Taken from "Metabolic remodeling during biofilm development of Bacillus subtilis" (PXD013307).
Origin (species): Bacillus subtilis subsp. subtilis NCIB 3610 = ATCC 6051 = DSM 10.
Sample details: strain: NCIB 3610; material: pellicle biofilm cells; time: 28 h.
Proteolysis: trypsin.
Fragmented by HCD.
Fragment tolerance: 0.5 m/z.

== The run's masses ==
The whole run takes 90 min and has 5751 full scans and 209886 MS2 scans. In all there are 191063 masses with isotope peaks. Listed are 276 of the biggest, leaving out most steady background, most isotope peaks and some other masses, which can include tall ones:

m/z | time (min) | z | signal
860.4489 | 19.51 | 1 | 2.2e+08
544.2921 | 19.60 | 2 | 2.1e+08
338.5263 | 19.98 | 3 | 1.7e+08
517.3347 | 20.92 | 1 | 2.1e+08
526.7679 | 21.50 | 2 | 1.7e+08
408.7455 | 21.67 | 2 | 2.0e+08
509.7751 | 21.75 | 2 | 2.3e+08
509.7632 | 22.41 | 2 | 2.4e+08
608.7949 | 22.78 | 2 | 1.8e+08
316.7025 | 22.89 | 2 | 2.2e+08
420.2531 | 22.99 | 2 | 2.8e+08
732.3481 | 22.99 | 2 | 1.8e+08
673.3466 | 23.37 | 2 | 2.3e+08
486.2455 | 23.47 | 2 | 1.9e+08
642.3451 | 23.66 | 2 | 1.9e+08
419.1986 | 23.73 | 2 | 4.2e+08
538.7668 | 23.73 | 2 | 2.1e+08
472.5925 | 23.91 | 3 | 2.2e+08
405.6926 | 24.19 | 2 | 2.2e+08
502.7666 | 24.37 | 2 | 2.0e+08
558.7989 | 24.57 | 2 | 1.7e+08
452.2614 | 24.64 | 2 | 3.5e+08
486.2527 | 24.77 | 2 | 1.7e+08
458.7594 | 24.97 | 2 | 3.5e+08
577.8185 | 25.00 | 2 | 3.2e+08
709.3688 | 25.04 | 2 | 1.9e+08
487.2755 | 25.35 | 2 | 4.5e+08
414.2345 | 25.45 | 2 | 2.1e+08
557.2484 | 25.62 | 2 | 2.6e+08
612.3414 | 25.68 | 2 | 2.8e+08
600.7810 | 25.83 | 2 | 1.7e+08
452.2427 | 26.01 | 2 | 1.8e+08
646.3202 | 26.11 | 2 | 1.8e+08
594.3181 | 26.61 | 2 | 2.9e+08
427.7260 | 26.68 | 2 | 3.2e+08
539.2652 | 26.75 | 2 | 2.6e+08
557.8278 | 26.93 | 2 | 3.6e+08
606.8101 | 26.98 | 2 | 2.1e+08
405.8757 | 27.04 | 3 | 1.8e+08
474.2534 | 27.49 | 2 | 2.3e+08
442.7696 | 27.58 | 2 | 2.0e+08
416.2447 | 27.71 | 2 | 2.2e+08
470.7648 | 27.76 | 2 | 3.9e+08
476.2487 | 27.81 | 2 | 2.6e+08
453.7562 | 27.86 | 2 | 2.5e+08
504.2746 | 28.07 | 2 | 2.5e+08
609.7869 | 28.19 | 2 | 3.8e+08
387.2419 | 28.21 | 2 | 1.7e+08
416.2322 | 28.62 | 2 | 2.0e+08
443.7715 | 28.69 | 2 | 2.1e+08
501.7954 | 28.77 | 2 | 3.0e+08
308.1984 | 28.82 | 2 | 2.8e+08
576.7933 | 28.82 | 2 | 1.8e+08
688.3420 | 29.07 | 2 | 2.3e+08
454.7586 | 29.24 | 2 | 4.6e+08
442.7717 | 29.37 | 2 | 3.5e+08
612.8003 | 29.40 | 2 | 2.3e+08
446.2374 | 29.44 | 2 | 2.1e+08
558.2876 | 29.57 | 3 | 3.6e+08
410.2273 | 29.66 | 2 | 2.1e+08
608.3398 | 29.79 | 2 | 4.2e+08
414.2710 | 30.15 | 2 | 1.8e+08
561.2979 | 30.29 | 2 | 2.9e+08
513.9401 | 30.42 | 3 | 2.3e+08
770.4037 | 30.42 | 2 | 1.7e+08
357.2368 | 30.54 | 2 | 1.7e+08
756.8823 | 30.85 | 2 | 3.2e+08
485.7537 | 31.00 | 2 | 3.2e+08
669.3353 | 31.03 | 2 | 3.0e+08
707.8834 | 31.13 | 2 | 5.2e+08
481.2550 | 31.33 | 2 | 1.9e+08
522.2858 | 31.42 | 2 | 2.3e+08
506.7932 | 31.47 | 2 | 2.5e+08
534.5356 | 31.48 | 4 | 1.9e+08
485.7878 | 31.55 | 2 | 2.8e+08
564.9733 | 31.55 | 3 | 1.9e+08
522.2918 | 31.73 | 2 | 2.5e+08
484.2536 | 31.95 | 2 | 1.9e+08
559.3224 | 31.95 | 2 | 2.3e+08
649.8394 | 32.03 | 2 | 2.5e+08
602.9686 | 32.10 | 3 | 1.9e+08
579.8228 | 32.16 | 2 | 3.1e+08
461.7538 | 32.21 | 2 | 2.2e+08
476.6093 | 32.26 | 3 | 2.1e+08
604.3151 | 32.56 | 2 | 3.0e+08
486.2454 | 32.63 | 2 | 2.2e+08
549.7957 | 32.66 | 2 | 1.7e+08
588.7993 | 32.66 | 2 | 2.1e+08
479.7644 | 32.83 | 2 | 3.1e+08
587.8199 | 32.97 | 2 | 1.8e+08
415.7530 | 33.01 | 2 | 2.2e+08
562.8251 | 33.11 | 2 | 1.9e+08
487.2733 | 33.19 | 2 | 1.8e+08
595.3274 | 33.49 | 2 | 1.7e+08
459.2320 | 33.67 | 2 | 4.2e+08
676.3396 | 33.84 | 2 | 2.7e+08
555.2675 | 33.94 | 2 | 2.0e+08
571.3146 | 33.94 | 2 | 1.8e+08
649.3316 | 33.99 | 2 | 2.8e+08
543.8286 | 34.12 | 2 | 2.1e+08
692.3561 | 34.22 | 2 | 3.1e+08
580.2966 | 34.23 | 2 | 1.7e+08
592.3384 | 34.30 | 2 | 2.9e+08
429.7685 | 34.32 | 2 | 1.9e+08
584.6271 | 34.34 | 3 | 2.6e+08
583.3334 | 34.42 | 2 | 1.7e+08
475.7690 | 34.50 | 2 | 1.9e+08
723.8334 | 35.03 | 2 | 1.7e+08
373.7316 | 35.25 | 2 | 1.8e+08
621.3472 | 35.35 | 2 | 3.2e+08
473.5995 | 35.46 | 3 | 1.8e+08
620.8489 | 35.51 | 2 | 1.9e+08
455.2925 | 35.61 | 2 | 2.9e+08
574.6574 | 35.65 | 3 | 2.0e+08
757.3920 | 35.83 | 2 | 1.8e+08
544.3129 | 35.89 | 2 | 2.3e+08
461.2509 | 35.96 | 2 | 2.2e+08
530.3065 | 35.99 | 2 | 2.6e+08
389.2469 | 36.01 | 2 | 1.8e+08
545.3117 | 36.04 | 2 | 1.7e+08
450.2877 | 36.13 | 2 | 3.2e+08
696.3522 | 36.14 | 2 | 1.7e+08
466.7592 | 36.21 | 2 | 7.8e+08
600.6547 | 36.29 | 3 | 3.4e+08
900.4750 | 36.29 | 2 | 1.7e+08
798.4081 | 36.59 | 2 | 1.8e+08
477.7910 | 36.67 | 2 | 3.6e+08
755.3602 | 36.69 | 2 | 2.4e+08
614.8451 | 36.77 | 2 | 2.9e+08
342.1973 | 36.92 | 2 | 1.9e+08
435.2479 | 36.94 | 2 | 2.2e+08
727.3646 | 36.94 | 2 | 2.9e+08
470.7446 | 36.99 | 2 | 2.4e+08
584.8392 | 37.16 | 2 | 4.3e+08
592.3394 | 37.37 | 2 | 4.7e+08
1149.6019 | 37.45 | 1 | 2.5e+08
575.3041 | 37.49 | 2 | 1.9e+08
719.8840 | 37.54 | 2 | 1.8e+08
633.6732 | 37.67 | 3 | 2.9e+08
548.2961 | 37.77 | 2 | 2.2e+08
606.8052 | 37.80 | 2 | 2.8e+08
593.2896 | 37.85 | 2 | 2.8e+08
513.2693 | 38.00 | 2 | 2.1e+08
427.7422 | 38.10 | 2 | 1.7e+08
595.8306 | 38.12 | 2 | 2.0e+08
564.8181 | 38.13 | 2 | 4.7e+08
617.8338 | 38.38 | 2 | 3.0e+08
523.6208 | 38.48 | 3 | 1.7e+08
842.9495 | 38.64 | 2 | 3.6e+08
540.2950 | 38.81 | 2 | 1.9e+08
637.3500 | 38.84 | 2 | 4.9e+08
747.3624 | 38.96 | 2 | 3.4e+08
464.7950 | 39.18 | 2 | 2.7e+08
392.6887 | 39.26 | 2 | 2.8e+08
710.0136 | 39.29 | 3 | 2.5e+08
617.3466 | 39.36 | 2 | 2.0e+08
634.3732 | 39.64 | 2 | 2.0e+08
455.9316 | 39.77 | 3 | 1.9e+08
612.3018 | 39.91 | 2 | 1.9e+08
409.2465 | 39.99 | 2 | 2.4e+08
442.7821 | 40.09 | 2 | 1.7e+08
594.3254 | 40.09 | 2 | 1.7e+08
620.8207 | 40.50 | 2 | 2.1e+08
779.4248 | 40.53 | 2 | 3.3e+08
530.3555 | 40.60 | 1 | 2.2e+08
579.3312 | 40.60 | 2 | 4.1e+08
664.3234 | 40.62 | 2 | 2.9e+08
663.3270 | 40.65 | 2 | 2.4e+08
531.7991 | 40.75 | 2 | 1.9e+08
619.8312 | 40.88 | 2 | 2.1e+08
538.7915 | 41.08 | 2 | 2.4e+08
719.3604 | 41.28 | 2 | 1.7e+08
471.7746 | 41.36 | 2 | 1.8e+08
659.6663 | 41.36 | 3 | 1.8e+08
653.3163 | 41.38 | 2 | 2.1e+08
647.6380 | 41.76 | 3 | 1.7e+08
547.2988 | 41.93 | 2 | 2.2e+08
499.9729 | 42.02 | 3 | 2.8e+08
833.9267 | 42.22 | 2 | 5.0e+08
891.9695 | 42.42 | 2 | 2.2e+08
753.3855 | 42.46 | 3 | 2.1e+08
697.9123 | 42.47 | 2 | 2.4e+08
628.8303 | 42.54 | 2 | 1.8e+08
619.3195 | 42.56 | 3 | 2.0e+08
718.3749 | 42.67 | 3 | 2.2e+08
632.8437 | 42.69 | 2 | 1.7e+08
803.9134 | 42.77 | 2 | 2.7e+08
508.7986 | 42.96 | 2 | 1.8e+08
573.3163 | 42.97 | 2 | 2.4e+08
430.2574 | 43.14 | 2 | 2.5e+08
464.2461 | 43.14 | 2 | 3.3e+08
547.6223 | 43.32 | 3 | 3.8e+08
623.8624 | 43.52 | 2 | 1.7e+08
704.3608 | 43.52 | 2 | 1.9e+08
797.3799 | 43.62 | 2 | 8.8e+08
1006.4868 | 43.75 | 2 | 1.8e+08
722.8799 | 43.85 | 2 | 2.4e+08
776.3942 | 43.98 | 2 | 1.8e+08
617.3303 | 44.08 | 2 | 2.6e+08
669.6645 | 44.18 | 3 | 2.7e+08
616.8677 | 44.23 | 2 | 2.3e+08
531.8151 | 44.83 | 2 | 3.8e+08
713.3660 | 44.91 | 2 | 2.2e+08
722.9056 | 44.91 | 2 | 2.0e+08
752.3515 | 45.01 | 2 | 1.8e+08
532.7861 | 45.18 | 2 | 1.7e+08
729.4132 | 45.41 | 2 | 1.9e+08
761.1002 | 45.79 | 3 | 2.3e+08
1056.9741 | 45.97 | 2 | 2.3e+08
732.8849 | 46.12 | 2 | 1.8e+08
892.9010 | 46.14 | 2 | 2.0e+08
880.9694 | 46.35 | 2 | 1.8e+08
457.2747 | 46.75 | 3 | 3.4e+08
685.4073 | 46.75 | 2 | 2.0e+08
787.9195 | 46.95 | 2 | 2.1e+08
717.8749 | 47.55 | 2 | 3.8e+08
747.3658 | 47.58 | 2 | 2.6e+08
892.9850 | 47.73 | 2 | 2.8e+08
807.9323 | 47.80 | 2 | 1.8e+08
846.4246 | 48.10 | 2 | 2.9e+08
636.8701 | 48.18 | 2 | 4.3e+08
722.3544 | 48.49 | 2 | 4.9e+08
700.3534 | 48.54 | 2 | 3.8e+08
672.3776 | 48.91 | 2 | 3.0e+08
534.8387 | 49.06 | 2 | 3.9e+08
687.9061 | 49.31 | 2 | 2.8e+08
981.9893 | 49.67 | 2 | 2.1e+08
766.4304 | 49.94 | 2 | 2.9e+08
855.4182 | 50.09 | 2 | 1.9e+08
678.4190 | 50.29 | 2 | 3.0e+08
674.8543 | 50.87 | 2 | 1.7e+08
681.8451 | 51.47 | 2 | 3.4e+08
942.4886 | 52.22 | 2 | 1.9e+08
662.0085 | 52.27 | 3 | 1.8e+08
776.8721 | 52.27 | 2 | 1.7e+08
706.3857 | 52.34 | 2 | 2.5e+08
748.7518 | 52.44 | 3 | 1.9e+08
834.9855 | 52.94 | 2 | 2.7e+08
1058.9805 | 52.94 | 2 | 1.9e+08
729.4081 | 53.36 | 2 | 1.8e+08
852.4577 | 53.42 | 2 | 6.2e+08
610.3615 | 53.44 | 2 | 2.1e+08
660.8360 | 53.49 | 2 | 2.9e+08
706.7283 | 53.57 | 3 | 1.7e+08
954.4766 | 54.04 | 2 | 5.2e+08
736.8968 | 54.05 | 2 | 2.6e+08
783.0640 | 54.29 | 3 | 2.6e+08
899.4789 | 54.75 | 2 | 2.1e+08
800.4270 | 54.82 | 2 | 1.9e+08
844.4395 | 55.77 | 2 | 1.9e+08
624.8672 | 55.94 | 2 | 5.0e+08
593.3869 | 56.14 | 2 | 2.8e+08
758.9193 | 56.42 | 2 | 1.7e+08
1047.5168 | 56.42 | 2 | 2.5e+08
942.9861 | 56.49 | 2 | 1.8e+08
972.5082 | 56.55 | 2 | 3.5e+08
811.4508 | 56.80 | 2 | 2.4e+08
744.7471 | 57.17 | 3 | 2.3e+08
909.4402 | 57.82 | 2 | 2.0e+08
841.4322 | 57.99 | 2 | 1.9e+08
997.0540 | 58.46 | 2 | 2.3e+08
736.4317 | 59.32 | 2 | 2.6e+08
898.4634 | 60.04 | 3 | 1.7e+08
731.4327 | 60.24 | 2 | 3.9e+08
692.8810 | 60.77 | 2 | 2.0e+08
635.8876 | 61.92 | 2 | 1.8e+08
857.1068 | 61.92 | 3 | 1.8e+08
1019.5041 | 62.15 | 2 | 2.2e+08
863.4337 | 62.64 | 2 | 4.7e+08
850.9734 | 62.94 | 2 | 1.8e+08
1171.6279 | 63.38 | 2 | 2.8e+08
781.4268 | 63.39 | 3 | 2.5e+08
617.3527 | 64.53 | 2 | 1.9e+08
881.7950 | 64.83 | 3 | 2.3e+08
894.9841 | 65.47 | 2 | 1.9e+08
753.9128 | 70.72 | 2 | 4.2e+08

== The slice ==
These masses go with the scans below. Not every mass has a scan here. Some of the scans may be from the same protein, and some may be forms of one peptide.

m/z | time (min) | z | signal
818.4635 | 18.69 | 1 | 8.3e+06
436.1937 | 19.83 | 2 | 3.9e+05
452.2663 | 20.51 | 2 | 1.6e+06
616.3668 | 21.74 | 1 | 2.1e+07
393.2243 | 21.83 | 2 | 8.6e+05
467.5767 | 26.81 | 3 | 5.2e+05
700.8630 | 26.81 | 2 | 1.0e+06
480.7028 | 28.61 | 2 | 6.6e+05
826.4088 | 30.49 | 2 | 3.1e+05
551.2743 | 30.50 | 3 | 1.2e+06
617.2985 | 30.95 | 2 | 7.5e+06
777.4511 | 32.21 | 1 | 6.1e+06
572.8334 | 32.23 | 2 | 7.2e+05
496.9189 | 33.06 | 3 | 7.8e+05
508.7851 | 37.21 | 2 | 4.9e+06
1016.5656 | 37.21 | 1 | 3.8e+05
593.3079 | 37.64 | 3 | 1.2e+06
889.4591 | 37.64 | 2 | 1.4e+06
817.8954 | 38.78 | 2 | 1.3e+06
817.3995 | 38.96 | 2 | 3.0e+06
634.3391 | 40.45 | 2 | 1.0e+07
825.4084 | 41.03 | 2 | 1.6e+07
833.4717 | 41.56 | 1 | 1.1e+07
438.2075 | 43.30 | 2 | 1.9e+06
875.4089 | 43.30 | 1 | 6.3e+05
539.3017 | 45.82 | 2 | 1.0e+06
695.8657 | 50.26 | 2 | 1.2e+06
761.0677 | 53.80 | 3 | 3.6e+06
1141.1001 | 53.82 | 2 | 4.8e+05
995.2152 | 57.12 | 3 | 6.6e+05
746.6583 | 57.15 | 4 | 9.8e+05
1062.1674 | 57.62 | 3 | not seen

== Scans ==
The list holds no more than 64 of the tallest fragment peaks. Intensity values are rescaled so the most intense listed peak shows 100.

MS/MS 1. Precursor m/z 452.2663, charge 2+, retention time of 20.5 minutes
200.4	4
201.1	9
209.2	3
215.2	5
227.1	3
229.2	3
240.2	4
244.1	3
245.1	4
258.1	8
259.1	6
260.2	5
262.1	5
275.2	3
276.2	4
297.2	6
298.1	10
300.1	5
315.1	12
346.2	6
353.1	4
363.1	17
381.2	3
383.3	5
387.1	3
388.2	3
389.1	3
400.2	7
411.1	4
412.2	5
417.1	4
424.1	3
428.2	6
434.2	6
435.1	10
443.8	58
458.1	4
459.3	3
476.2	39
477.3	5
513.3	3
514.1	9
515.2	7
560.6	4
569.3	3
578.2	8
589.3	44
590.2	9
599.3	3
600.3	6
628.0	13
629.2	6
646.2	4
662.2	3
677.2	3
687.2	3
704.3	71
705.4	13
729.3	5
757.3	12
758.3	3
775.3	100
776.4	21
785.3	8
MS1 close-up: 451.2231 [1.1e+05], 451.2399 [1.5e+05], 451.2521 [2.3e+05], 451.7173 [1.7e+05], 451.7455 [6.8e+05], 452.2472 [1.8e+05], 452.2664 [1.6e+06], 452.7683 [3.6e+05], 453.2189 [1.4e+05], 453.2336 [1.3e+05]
Marked peaks: y2 +SR = 262.1; y3 +T = 363.1; y4 +L = 476.2; y5 +I = 589.3; y6 +D = 704.3; y7 +A = 775.3; b3 +KAD = 315.1; b4 +I = 428.2; b7 +LTS = 729.3; y2-H2O = 244.1; y2-NH3 = 245.1; y7-H2O = 757.3; b3-H2O = 297.2; b3-NH3 = 298.1; a4 = 400.2; y4 isotope = 477.3; y5 isotope = 590.2; y6 isotope = 705.4; y7 isotope = 776.4
Candidates, best first:
#1 KADILTSR: 0.99
From: Putative HTH-type transcriptional regulator YwnA (ywnA, P71036)

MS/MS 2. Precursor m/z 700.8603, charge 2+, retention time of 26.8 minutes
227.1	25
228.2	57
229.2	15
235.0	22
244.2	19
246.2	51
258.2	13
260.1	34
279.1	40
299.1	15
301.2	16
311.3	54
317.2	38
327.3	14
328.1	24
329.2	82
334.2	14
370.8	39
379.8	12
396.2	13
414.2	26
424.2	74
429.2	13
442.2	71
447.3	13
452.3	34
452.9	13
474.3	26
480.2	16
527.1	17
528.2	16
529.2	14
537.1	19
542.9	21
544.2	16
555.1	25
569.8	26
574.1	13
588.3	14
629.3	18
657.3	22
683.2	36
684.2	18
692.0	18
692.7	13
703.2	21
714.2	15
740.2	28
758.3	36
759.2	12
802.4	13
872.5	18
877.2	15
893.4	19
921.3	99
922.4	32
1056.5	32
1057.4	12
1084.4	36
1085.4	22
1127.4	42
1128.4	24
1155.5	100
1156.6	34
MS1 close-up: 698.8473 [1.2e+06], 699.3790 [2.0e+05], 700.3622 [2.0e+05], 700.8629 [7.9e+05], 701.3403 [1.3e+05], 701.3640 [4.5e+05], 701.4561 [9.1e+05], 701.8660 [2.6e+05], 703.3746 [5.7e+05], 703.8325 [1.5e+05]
Marked peaks: y2 +VK = 246.2; y3 +A = 317.2; y4 +Y = 480.2; y7++ +ITY = 429.2; b2 +SR = 244.2; b3 +G = 301.2; b5 +EN = 544.2; b6 +I = 657.3; b6++ = 329.2; b7 +T = 758.3; b7++ = 379.8; b8 +Y = 921.3; b9 +Y = 1084.4; b9++ = 542.9; b10 +A = 1155.5; y2-H2O = 228.2; y3-H2O = 299.1; b2-NH3 = 227.1; b5-NH3 = 527.1; b7-H2O = 740.2; a6 = 629.3; a8 = 893.4; prec-H2O++ = 692.0; b7 isotope = 759.2; b8 isotope = 922.4; b9 isotope = 1085.4; b10 isotope = 1156.6
Candidates, best first:
#1 SRGENITYYAVK: 0.99
From: Uncharacterized UDP-glucosyltransferase YojK (yojK, O31853)

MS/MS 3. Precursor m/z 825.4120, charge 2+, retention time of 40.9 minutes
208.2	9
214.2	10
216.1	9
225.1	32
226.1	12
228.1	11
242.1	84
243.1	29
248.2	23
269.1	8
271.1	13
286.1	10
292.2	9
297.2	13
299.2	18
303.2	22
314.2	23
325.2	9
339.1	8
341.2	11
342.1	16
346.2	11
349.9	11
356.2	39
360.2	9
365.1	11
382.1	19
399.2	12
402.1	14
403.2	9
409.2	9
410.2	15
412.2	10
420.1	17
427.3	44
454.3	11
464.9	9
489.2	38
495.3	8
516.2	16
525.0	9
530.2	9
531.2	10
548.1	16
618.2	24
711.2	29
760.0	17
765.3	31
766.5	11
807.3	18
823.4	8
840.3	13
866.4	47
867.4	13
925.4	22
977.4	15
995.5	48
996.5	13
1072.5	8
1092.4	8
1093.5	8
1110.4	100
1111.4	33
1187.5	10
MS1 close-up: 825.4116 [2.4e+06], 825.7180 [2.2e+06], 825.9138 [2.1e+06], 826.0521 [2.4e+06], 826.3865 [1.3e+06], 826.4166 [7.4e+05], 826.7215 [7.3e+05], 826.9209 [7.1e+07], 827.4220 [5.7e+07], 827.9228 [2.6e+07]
Marked peaks: y2 +QR = 303.2; y3 +V = 402.1; y4 +S = 489.2; y5 +E = 618.2; y6 +F = 765.3; y7 +T = 866.4; y8 +E = 995.5; y9 +D = 1110.4; b2 +IQ = 242.1; b3 +N = 356.2; b4 +A = 427.3; y2-NH3 = 286.1; y8-H2O = 977.4; y9-NH3 = 1093.5; b2-NH3 = 225.1; b3-NH3 = 339.1; b4-H2O = 409.2; b4-NH3 = 410.2; a2 = 214.2; a4 = 399.2; y6 isotope = 766.5; y8 isotope = 996.5; y9 isotope = 1111.4
Candidates, best first:
#1 IQNALDETFESVQR: 0.99
From: Putative HTH-type transcriptional regulator YwnA (ywnA, P71036)

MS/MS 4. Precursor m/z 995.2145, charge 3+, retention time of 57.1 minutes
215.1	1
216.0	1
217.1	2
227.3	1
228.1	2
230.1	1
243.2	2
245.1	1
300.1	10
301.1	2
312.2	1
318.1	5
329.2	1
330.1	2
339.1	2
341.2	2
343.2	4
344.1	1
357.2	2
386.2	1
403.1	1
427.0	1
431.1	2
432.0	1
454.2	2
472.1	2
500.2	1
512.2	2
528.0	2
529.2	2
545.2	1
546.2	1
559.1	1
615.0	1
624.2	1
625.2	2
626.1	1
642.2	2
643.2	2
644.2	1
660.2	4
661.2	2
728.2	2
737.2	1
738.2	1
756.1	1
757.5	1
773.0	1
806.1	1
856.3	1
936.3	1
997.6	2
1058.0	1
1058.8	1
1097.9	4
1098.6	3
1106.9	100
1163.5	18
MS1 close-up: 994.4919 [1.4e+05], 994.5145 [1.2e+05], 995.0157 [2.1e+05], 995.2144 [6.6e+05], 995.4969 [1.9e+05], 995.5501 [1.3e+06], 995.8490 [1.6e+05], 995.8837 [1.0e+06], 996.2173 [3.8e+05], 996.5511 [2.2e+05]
Marked peaks: b3 +TSE = 318.1; b4 +L = 431.1; b6 +ND = 660.2; b19++ = 1106.9; b20++ +L = 1163.5; y4-NH3 = 512.2; b3-H2O = 300.1; b6-H2O = 642.2; b6 isotope = 661.2
Candidates, best first:
#1 TSELNDIPENFIVRPYVPQLEILKR: 0.99
From: Uncharacterized UDP-glucosyltransferase YojK (yojK, O31853)

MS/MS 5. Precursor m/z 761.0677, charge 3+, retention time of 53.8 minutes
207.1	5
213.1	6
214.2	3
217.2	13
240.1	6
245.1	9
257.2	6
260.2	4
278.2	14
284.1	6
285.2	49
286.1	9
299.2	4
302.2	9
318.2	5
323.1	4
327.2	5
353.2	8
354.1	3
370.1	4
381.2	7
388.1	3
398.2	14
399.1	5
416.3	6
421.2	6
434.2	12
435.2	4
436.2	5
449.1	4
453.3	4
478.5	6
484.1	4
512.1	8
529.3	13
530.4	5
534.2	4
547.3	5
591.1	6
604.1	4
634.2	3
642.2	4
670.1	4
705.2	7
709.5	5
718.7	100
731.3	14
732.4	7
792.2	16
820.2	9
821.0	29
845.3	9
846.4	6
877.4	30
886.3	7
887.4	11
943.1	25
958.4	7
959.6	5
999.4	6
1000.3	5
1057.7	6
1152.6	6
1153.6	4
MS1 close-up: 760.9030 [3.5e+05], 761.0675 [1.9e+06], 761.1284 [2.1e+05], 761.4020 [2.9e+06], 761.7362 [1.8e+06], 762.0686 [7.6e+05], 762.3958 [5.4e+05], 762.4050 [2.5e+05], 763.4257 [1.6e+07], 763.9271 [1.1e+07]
Marked peaks: y2 +MK = 278.2; y4 +GV = 434.2; y5 +I = 547.3; y6 +S = 634.2; y7 +P = 731.3; y8 +N = 845.3; y9 +I = 958.4; y11 +GH = 1152.6; y15++ = 792.2; y16++ +G = 820.2; y17++ +I = 877.4; b3 +ANV = 285.2; b4 +L = 398.2; b5 +M = 529.3; b6 +I = 642.2; y4-H2O = 416.3; b4-NH3 = 381.2; b5-NH3 = 512.1; a3 = 257.2; b14++ or y14++ = 718.7; b4 isotope = 399.1; y4 isotope = 435.2; b5 isotope = 530.4; y7 isotope = 732.4; y9 isotope = 959.6; y11 isotope = 1153.6
Candidates, best first:
#1 ANVLMIGFPGEGHINPSIGVMK: 0.99
From: Uncharacterized UDP-glucosyltransferase YojK (yojK, O31853)

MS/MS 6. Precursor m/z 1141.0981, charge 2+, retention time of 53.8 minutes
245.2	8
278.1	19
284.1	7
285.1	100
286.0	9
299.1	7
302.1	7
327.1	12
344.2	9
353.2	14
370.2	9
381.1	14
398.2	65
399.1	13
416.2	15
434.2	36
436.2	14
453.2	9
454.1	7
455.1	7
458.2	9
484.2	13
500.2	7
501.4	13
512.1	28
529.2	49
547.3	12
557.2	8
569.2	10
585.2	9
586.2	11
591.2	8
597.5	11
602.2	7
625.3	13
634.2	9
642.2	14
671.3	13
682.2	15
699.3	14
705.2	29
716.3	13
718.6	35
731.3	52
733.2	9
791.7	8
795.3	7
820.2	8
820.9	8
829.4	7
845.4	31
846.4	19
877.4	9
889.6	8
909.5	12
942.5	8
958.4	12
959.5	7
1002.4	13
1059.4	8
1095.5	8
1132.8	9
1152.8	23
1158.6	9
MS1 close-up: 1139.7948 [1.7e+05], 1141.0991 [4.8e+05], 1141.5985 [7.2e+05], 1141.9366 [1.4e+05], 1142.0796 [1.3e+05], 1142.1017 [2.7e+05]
Same neutral mass as scan 5, in a different charge state and at about the same time. Recurring here: scan 5's b6, y2, y4, y5, y6, y7, y8 and y9.
Marked peaks: y2 +MK = 278.1; y4 +GV = 434.2; y5 +I = 547.3; y6 +S = 634.2; y7 +P = 731.3; y8 +N = 845.4; y9 +I = 958.4; y10 +H = 1095.5; y14++ = 718.6; y15++ +F = 791.7; y16++ +G = 820.9; y18++ +MI = 942.5; b3 +ANV = 285.1; b4 +L = 398.2; b5 +M = 529.2; b6 +I = 642.2; b7 +G = 699.3; b8 +F = 846.4; y4-H2O = 416.2; b4-NH3 = 381.1; b5-NH3 = 512.1; b6-NH3 = 625.3; b7-NH3 = 682.2; b8-NH3 = 829.4; a4 = 370.2; a7 = 671.3; b4 isotope = 399.1; y9 isotope = 959.5
Candidates, best first:
#1 ANVLMIGFPGEGHINPSIGVMK: 0.99
From: Uncharacterized UDP-glucosyltransferase YojK (yojK, O31853)

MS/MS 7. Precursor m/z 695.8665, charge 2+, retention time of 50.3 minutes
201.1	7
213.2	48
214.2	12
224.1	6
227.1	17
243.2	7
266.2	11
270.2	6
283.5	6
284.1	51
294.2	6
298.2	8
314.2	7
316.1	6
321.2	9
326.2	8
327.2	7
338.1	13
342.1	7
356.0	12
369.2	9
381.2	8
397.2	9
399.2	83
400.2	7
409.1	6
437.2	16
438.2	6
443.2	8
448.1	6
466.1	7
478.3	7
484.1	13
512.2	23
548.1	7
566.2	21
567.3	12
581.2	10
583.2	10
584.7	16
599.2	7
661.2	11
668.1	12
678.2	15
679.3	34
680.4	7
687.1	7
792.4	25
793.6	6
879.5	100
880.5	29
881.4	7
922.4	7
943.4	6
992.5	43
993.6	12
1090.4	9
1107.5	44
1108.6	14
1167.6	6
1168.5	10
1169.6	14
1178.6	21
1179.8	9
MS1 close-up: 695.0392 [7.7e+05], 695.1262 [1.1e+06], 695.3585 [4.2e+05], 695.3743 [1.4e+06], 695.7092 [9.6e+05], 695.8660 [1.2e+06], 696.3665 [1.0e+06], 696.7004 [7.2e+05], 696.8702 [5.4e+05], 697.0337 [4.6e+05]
Marked peaks: y2 +YR = 338.1; y3 +V = 437.2; y4 +E = 566.2; y5 +L = 679.3; y6 +L = 792.4; y6++ = 397.2; y7 +S = 879.5; y8 +I = 992.5; y9 +D = 1107.5; y10 +A = 1178.6; b2 +DP = 213.2; b3 +A = 284.1; b4 +D = 399.2; b5 +I = 512.2; b6 +S = 599.2; y2-NH3 = 321.2; b3-H2O = 266.2; b4-H2O = 381.2; b6-H2O = 581.2; a5 = 484.1; b4 isotope = 400.2; y3 isotope = 438.2; y5 isotope = 680.4; y6 isotope = 793.6; y7 isotope = 880.5; y8 isotope = 993.6; y9 isotope = 1108.6; y10 isotope = 1179.8
Candidates, best first:
#1 DPADISLLEVYR: 0.99
From: Putative HTH-type transcriptional regulator YwnA (ywnA, P71036)

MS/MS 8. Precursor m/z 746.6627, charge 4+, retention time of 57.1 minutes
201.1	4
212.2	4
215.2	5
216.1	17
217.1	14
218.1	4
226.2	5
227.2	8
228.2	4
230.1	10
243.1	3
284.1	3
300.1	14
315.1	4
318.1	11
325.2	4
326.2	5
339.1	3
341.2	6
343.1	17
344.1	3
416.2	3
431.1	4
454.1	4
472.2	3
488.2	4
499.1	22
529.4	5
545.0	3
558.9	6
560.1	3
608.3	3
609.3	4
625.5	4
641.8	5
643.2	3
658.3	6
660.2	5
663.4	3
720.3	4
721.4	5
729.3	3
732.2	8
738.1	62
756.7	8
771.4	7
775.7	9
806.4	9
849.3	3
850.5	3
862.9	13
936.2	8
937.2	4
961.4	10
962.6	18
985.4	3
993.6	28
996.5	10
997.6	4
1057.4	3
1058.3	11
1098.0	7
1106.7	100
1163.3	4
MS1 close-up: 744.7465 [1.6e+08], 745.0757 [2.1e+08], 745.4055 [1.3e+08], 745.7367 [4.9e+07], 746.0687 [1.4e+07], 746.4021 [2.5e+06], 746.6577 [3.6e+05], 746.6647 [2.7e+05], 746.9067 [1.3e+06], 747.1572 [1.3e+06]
The same neutral mass as scan 4, at another charge and at about the same time. Recurring here: that scan's b3, b4 and b6.
Marked peaks: y3 +LKR = 416.2; y4 +I = 529.4; y5 +E = 658.3; y6 +L = 771.4; y8 +PQ = 996.5; y12++ = 756.7; y14++ +IV = 862.9; y16++ +NF = 993.6; y18+++ +PE = 738.1; y19+++ +I = 775.7; b3 +TSE = 318.1; b4 +L = 431.1; b4++ = 216.1; b6 +ND = 660.2; b3-H2O = 300.1; b6-NH3 = 643.2; y8 isotope = 997.6
Candidates, best first:
#1 TSELNDIPENFIVRPYVPQLEILKR: 0.99
From: Uncharacterized UDP-glucosyltransferase YojK (yojK, O31853)

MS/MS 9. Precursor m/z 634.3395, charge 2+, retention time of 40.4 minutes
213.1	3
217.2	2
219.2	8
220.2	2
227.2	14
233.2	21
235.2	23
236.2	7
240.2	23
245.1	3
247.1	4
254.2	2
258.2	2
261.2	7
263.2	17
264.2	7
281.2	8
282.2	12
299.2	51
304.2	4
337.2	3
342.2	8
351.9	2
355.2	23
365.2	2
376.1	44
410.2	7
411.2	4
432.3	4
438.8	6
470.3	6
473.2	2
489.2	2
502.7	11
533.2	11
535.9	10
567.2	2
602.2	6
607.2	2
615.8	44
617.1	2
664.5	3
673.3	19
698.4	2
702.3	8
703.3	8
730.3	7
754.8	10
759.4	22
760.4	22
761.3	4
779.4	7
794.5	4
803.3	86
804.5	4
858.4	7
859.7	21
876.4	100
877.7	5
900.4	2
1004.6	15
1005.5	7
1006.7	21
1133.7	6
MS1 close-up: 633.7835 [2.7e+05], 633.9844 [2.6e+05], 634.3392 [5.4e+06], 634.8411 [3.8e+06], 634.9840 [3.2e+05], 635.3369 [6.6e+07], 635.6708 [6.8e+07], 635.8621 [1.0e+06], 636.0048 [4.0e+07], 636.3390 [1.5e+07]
Marked peaks: y2 +ER = 304.2; y6 = 702.3; y7 +G = 759.4; y8 +V = 858.4; b2 +YV = 263.2; b3 +F = 410.2; b2-H2O = 245.1; a2 = 235.2
Candidates, best first:
#1 YVFVGPSITER: 0.90
From: Uncharacterized UDP-glucosyltransferase YojK (yojK, O31853)

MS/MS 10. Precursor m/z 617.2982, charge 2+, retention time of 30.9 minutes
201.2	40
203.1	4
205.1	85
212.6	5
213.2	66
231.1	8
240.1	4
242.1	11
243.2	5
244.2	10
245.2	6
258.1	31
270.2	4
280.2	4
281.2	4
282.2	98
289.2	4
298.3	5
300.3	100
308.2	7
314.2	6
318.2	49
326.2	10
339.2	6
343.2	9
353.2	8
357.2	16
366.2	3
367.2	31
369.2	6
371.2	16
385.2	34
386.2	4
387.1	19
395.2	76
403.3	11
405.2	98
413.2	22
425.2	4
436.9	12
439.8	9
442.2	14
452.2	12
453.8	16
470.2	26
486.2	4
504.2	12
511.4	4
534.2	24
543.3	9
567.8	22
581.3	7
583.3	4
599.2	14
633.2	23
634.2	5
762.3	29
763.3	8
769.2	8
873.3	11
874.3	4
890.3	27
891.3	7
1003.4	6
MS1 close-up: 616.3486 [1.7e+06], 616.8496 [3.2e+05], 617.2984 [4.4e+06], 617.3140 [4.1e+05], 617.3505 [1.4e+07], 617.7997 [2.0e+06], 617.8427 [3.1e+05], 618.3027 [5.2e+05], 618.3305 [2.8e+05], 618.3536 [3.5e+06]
Marked peaks: y2 +NR = 289.2; y3 +N = 403.3; y4 +M = 534.2; y5 +V = 633.2; y6 +E = 762.3; y7 +Q = 890.3; y8 +I = 1003.4; b2 +ET = 231.1; y3-H2O = 385.2; y7-NH3 = 873.3; b3-H2O = 326.2; b5-H2O = 583.3; a2 = 203.1; y5 isotope = 634.2; y6 isotope = 763.3; y7-NH3 isotope = 874.3; y7 isotope = 891.3
Candidates, best first:
#1 ETIQEVMNNR: 0.99
From: Uncharacterized UDP-glucosyltransferase YojK (yojK, O31853)

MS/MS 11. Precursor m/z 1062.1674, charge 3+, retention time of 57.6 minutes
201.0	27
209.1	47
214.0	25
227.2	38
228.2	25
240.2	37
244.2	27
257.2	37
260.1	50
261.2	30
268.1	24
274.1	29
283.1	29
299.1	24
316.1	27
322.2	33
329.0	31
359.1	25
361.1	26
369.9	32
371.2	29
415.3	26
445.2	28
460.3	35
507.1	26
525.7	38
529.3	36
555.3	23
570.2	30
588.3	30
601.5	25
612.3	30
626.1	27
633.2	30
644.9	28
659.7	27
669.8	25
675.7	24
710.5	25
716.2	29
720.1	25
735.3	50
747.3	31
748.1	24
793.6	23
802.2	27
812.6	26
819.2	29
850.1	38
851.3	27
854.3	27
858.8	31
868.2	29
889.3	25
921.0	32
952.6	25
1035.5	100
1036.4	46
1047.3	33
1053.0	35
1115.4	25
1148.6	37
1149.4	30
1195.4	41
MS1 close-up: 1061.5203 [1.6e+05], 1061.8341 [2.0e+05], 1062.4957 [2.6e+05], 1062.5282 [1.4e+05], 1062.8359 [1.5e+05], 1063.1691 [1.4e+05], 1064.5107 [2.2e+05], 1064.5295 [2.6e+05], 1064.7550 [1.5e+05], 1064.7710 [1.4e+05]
Marked peaks: y2 +IK = 260.1; y4 +AE = 460.3; y5 +Q = 588.3; y6 +F = 735.3; y9 +NAD = 1035.5; y10 +L = 1148.6; b10 = 1115.4; b13++ +SYQ = 747.3; b15++ +QL = 868.2; b15-H2O++ = 858.8; y9 isotope = 1036.4; y10 isotope = 1149.4
Candidates, best first:
#1 GSLEDSPHYESYQQLAETLNADFQAEIK isolated at M+1: 0.85
From: Uncharacterized UDP-glucosyltransferase YojK (yojK, O31853)

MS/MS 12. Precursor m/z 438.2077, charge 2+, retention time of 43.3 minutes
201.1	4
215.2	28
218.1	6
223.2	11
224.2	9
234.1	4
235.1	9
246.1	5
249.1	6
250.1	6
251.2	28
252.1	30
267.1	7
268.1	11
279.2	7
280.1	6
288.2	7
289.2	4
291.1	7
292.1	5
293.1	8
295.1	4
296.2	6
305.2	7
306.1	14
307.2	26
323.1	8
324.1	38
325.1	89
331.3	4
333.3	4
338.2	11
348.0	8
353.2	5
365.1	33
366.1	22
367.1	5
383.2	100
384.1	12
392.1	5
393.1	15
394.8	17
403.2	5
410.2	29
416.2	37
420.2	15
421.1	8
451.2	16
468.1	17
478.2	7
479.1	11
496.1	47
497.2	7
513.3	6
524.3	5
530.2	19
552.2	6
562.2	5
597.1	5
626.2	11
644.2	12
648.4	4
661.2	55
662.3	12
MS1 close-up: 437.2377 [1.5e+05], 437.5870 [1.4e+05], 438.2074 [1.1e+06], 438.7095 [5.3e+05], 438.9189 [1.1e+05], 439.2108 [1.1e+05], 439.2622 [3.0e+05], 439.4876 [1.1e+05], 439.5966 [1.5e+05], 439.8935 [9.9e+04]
Marked peaks: y2 +LF = 279.2; y3 +H = 416.2; y4 +N = 530.2; y5 +M = 661.2; b2 +DV = 215.2; b5 +MNH = 597.1; y5-NH3 = 644.2; y5 isotope = 662.3
Candidates, best first:
#1 DVMNHLF: 0.90
From: Putative HTH-type transcriptional regulator YwnA (ywnA, P71036)

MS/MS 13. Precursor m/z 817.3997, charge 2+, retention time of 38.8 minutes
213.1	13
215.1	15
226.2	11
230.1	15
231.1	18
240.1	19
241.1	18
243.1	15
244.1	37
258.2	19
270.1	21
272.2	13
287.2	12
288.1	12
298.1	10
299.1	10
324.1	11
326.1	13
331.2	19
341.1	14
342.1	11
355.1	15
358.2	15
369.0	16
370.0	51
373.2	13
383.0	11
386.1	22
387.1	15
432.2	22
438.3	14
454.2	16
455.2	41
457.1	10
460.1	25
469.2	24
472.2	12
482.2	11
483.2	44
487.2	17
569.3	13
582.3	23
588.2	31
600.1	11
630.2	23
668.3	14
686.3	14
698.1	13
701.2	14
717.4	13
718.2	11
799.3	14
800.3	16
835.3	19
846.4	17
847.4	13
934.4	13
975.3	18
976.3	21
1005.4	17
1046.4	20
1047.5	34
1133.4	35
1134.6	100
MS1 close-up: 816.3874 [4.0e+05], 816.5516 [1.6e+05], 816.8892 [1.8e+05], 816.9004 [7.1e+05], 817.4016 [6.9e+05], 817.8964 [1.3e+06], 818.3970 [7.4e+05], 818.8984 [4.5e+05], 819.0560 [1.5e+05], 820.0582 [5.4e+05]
Marked peaks: none made
Candidates, best first: unassigned

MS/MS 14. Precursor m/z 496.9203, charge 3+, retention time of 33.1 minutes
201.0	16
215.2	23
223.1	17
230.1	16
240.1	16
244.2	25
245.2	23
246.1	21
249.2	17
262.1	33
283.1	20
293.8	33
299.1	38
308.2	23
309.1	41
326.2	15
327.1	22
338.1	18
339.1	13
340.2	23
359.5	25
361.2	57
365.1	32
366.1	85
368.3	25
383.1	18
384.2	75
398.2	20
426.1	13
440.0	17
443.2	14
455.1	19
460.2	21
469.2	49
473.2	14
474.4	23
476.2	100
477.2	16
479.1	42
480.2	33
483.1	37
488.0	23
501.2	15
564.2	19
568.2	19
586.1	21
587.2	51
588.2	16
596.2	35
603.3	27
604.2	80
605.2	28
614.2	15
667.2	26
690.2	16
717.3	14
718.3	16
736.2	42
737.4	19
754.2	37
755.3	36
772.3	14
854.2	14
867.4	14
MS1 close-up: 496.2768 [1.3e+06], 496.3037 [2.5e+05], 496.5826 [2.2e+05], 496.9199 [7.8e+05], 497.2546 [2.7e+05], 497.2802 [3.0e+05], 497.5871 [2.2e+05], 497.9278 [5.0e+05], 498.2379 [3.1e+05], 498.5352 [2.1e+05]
Marked peaks: y2 +SR = 262.1; y3 +V = 361.2; y4 +D = 476.2; y5 +Q = 604.2; y6 +L = 717.3; y6++ = 359.5; b4 = 501.2; b7 +IAS = 772.3; b8++ +L = 443.2; b5-H2O = 596.2; a2 = 249.2; b5 or b11++ = 614.2; y4 isotope = 477.2; y5 isotope = 605.2
Candidates, best first:
#1 EFSHIASLQDVSR: 0.99
From: Uncharacterized HTH-type transcriptional regulator YulB (yulB, O05261)

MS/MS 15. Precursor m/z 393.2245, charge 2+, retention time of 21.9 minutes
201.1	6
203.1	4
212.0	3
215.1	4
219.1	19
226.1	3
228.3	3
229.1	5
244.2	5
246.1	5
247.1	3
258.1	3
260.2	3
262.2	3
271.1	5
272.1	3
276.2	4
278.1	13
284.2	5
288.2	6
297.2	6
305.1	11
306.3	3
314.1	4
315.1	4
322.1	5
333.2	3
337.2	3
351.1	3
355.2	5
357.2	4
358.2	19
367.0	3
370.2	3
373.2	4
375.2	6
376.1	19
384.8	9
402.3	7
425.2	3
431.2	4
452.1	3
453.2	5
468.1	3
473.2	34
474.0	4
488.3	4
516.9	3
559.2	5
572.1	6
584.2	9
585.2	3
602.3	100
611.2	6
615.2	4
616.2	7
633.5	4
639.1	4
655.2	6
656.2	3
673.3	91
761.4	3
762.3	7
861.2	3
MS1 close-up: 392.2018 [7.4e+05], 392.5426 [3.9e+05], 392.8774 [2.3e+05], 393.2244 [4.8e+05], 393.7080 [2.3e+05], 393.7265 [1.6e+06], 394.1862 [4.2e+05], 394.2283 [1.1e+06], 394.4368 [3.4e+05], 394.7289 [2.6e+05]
Marked peaks: none made
Candidates, best first: not identified

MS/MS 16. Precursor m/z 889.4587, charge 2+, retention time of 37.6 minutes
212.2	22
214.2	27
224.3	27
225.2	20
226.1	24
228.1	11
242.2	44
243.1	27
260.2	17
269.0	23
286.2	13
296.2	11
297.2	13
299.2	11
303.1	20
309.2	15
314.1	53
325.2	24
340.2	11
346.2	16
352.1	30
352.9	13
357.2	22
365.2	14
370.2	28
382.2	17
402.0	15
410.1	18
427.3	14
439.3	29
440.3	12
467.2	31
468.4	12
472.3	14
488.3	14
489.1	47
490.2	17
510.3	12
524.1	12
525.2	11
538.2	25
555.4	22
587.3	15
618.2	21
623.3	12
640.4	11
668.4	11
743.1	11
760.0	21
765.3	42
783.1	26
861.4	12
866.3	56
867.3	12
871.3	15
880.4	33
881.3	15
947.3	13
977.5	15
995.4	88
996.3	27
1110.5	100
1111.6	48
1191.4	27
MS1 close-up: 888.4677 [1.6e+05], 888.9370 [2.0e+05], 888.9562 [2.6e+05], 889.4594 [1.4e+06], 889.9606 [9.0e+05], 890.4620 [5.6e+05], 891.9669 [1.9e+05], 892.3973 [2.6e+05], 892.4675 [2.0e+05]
Against scan 3, the neutral mass is about 128.09 Da heavier. Recurring here: scan 3's y2, y3, y4, y5, y6, y7, y8 and y9. Shifted by that mass: that scan's b2 to 370.2 (b3 here), b4 to 555.4 (b5 here).
Marked peaks: y2 +QR = 303.1; y3 +V = 402.0; y4 +S = 489.1; y5 +E = 618.2; y6 +F = 765.3; y7 +T = 866.3; y8 +E = 995.4; y9 +D = 1110.5; b2 +KI = 242.2; b3 +Q = 370.2; b5 +NA = 555.4; b6 +L = 668.4; b3-H2O = 352.1; b4-NH3 = 467.2; b5-NH3 = 538.2; a2 = 214.2; a6 = 640.4; prec-H2O++ = 880.4; b4-NH3 isotope = 468.4; y4 isotope = 490.2; y7 isotope = 867.3; y8 isotope = 996.3; y9 isotope = 1111.6
Candidates, best first:
#1 KIQNALDETFESVQR: 0.99
From: Putative HTH-type transcriptional regulator YwnA (ywnA, P71036)

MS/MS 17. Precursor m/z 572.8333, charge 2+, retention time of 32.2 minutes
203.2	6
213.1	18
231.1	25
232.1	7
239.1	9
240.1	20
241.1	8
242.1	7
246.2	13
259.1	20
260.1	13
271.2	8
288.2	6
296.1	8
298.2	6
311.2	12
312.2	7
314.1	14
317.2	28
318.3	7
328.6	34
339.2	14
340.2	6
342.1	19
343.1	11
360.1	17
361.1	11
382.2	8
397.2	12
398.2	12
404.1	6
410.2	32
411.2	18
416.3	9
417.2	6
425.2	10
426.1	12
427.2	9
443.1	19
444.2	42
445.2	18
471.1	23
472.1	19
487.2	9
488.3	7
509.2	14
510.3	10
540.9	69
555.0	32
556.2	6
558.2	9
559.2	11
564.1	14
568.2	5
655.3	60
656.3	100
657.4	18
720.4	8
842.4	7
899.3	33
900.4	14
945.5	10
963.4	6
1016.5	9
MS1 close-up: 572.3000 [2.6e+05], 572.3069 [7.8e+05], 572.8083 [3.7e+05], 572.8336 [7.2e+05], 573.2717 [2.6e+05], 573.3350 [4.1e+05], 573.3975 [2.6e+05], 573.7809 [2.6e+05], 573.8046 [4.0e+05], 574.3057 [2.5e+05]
Marked peaks: y2 +VK = 246.2; y3 +A = 317.2; y5 +LE = 559.2; y9 = 945.5; y10 +A = 1016.5; b3 +KAA = 271.2; b9 = 899.3; b6-H2O = 568.2; prec-H2O++ = 564.1; b9 isotope = 900.4
Candidates, best first:
#1 KAADSILEAVK: 0.99
From: Uncharacterized UDP-glucosyltransferase YojK (yojK, O31853)

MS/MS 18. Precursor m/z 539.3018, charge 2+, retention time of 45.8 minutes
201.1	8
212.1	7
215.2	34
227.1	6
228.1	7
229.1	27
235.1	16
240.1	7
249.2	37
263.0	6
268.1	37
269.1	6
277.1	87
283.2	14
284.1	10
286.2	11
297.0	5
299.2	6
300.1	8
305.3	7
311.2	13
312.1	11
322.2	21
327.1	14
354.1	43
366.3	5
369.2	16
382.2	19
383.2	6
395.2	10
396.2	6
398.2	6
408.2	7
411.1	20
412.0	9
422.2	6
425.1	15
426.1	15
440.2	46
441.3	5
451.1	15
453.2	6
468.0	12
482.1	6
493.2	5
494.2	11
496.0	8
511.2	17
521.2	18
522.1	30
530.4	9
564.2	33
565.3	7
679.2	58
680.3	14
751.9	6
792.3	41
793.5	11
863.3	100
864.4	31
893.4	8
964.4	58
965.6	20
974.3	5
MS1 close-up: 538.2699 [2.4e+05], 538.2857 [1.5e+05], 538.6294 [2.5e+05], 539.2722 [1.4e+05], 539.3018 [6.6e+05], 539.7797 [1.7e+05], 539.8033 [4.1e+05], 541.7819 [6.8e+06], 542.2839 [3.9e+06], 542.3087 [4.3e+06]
Marked peaks: y2 +FR = 322.2; y3 +E = 451.1; y4 +I = 564.2; y5 +D = 679.2; y6 +L = 792.3; y7 +A = 863.3; y8 +T = 964.4; b2 +IT = 215.2; b3 +A = 286.2; b3-H2O = 268.1; prec-H2O++ = 530.4; y4 isotope = 565.3; y5 isotope = 680.3; y6 isotope = 793.5; y7 isotope = 864.4; y8 isotope = 965.6
Candidates, best first:
#1 ITALDIEFR: 0.99
From: Uncharacterized UDP-glucosyltransferase YojK (yojK, O31853)

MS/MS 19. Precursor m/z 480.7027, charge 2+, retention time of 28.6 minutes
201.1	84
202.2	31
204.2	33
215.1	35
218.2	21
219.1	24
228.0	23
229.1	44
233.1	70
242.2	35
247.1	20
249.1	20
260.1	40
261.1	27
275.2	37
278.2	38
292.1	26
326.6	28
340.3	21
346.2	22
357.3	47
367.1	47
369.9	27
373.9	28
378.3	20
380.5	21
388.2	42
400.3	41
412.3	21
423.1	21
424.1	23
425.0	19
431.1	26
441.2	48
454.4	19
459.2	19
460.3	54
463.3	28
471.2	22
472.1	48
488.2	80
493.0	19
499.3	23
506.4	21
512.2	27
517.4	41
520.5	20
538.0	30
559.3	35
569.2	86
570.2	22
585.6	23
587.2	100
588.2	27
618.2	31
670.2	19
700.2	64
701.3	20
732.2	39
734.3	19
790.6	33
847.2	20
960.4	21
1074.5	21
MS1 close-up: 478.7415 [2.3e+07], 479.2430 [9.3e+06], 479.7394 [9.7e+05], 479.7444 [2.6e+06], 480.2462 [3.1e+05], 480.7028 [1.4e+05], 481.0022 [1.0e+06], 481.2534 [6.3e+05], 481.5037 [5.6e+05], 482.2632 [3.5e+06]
Marked peaks: y2 +MK = 278.2; y3 +Y = 441.2; y4 +A = 512.2; y5 +G = 569.2; y6 +M = 700.2; y2-H2O = 260.1; y3-H2O = 423.1; y3-NH3 = 424.1; b3-H2O = 373.9; b4-H2O = 431.1; a2 = 233.1; prec-H2O++ = 472.1; y5 isotope = 570.2; y6 isotope = 701.3
Candidates, best first:
#1 EMMGAYMK: 0.99
From: Uncharacterized UDP-glucosyltransferase YojK (yojK, O31853)

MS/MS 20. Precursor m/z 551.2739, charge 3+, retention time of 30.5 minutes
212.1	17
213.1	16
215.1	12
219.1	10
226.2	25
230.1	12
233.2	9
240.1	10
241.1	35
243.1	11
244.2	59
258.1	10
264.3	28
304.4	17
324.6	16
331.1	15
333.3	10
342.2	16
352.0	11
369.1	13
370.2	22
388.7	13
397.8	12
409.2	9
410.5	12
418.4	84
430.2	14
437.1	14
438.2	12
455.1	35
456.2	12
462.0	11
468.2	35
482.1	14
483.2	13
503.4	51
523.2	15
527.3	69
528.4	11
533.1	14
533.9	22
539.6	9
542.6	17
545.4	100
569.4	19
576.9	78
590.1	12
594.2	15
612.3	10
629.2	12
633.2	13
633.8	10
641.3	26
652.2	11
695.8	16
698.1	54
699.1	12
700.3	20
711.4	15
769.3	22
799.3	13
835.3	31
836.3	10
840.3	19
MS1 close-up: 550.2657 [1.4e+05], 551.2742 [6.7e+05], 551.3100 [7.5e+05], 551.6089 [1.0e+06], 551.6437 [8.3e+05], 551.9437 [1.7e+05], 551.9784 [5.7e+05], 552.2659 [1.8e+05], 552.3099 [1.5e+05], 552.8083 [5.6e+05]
Marked peaks: y2 +PK = 244.2; y4 +PN = 455.1; y5 +N = 569.4; y7 +HE = 835.3; y7++ = 418.4; y8++ +V = 468.2; y9++ +A = 503.4; y10++ +F = 576.9; y11++ +L = 633.2; b2 +QE = 258.1; b4-H2O = 482.1; b5-H2O = 629.2; b6-H2O = 700.3; a2 = 230.1; b7++ or y7-H2O++ = 409.2; y6 or y12++ = 698.1; prec-H2O+++ = 545.4; y4 isotope = 456.2; y7 isotope = 836.3
Candidates, best first:
#1 QEELFAVHENPNPK: 0.99
From: Putative HTH-type transcriptional regulator YwnA (ywnA, P71036)

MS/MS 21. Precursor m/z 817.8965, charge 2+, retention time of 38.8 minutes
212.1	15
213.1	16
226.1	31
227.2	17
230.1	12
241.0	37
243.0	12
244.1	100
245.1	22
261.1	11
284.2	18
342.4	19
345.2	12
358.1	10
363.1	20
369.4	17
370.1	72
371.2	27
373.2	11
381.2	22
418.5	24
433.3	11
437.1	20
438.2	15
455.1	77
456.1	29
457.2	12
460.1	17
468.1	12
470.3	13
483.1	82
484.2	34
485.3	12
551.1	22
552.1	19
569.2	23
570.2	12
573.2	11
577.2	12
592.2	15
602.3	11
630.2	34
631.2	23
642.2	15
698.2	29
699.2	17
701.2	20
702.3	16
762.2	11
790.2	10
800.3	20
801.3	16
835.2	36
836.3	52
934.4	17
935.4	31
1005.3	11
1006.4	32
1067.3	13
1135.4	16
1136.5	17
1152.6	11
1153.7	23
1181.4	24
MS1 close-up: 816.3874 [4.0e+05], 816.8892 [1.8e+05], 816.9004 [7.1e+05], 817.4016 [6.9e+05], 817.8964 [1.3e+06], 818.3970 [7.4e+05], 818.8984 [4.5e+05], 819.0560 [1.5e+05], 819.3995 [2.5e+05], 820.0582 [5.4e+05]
Against scan 20, this peptide measures about 17.02 Da lighter. The peaks in common include that scan's y2, y4, y5 and y7. Shifted by that mass: scan 20's b2 to 241.0.
Marked peaks: y2 +PK = 244.1; y3 +N = 358.1; y4 +P = 455.1; y5 +N = 569.2; y7 +HE = 835.2; y8 +V = 934.4; y10 +FA = 1152.6; b2 +(-17.03)-QE = 241.0; b3 +E = 370.1; b4 +L = 483.1; b5 +F = 630.2; b6 +A = 701.2; b7 +V = 800.3; y2-H2O = 226.1; y4-H2O = 437.1; y5-H2O = 551.1; a2 = 213.1; a5 = 602.3; y6 or y12++ = 698.2; y4 isotope = 456.1; b4 isotope = 484.2
Candidates, best first:
#1 (-17.03)-QEELFAVHENPNPK: 0.99
From: Putative HTH-type transcriptional regulator YwnA (ywnA, P71036)

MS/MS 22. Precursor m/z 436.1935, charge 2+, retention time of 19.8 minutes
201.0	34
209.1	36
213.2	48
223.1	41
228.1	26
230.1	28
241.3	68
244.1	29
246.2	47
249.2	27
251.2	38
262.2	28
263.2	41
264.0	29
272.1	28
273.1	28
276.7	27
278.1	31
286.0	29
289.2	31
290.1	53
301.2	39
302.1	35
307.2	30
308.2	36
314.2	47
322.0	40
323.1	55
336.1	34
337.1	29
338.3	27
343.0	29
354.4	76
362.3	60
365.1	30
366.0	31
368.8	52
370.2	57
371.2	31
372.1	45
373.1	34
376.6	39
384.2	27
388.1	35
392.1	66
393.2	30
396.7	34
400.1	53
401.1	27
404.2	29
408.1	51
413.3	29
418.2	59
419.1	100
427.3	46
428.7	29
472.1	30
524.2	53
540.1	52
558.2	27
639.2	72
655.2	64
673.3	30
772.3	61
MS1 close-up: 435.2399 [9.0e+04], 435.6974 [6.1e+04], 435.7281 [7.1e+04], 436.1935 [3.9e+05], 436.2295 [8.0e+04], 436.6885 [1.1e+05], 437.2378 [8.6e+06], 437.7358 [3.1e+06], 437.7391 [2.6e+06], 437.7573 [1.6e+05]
Marked peaks: none made
Candidates, best first: no reliable match

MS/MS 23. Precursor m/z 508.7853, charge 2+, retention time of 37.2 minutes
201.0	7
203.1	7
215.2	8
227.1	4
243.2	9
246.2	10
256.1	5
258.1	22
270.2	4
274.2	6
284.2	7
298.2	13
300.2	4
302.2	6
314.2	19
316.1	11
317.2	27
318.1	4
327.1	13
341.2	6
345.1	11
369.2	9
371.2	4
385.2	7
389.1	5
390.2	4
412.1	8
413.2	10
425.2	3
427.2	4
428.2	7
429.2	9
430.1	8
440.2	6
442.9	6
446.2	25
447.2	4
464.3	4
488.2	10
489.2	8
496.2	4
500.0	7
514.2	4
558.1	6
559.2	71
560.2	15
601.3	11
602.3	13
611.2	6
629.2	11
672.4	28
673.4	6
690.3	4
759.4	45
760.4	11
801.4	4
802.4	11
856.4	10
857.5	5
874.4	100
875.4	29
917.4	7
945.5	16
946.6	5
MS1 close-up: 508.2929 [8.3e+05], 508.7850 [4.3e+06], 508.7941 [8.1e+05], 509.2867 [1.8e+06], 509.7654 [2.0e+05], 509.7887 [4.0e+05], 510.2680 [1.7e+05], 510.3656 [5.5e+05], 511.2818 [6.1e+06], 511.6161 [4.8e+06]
Against scan 17, the neutral mass is about 128.10 Da lighter. Shared peaks include that scan's y2, y3, y5 and y9.
Marked peaks: y2 +VK = 246.2; y3 +A = 317.2; y4 +E = 446.2; y5 +L = 559.2; y6 +I = 672.4; y7 +S = 759.4; y8 +D = 874.4; y9 +A = 945.5; b3 +AAD = 258.1; b4 +S = 345.1; y3-NH3 = 300.2; y4-H2O = 428.2; y4-NH3 = 429.2; b4-H2O = 327.1; b5-H2O = 440.2; y4 isotope = 447.2; y5 isotope = 560.2; y6 isotope = 673.4; y7 isotope = 760.4; y8 isotope = 875.4; y9 isotope = 946.6
Candidates, best first:
#1 AADSILEAVK: 0.99
From: Uncharacterized UDP-glucosyltransferase YojK (yojK, O31853)

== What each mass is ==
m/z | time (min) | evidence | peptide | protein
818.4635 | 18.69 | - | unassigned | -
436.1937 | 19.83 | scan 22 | unassigned | -
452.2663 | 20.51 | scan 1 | KADILTSR | ywnA
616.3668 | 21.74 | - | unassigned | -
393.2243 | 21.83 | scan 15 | unassigned | -
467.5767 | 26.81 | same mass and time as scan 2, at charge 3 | SRGENITYYAVK | yojK
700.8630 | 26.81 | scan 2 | SRGENITYYAVK | yojK
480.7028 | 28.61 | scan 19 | EMMGAYMK | yojK
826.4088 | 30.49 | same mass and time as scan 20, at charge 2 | QEELFAVHENPNPK | ywnA
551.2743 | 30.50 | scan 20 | QEELFAVHENPNPK | ywnA
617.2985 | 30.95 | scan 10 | ETIQEVMNNR | yojK
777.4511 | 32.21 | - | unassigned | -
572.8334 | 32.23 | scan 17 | KAADSILEAVK | yojK
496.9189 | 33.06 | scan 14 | EFSHIASLQDVSR | yulB
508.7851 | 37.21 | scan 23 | AADSILEAVK | yojK
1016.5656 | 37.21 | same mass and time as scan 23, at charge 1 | AADSILEAVK | yojK
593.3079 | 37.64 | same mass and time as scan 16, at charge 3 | KIQNALDETFESVQR | ywnA
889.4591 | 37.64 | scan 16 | KIQNALDETFESVQR | ywnA
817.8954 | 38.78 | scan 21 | (-17.03)-QEELFAVHENPNPK | ywnA
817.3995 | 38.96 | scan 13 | unassigned | -
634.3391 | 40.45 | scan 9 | YVFVGPSITER | yojK
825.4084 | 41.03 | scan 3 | IQNALDETFESVQR | ywnA
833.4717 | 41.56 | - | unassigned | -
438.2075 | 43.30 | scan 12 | DVMNHLF | ywnA
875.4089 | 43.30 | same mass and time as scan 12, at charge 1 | DVMNHLF | ywnA
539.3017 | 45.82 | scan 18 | ITALDIEFR | yojK
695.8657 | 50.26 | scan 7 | DPADISLLEVYR | ywnA
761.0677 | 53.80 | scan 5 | ANVLMIGFPGEGHINPSIGVMK | yojK
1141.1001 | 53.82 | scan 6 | ANVLMIGFPGEGHINPSIGVMK | yojK
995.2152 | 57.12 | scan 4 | TSELNDIPENFIVRPYVPQLEILKR | yojK
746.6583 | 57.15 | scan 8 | TSELNDIPENFIVRPYVPQLEILKR | yojK
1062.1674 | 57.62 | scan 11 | GSLEDSPHYESYQQLAETLNADFQAEIK isolated at M+1 | yojK

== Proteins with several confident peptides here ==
- Scans 1, 3, 7, 12, 16, 20 and 21: 6 peptides of Putative HTH-type transcriptional regulator YwnA (ywnA, P71036). These scans cover residues 47-54, 65-76, 81-94, 100-114 and 127-133 of its 133 residues.
- Scans 2, 4, 5, 6, 8, 9, 10, 11, 17, 18, 19 and 23: 10 peptides of Uncharacterized UDP-glucosyltransferase YojK (yojK, O31853). These scans cover residues 2-23, 27-38, 44-52, 140-175, 207-217, 273-297, 357-366 and 387-397 of its 405 residues.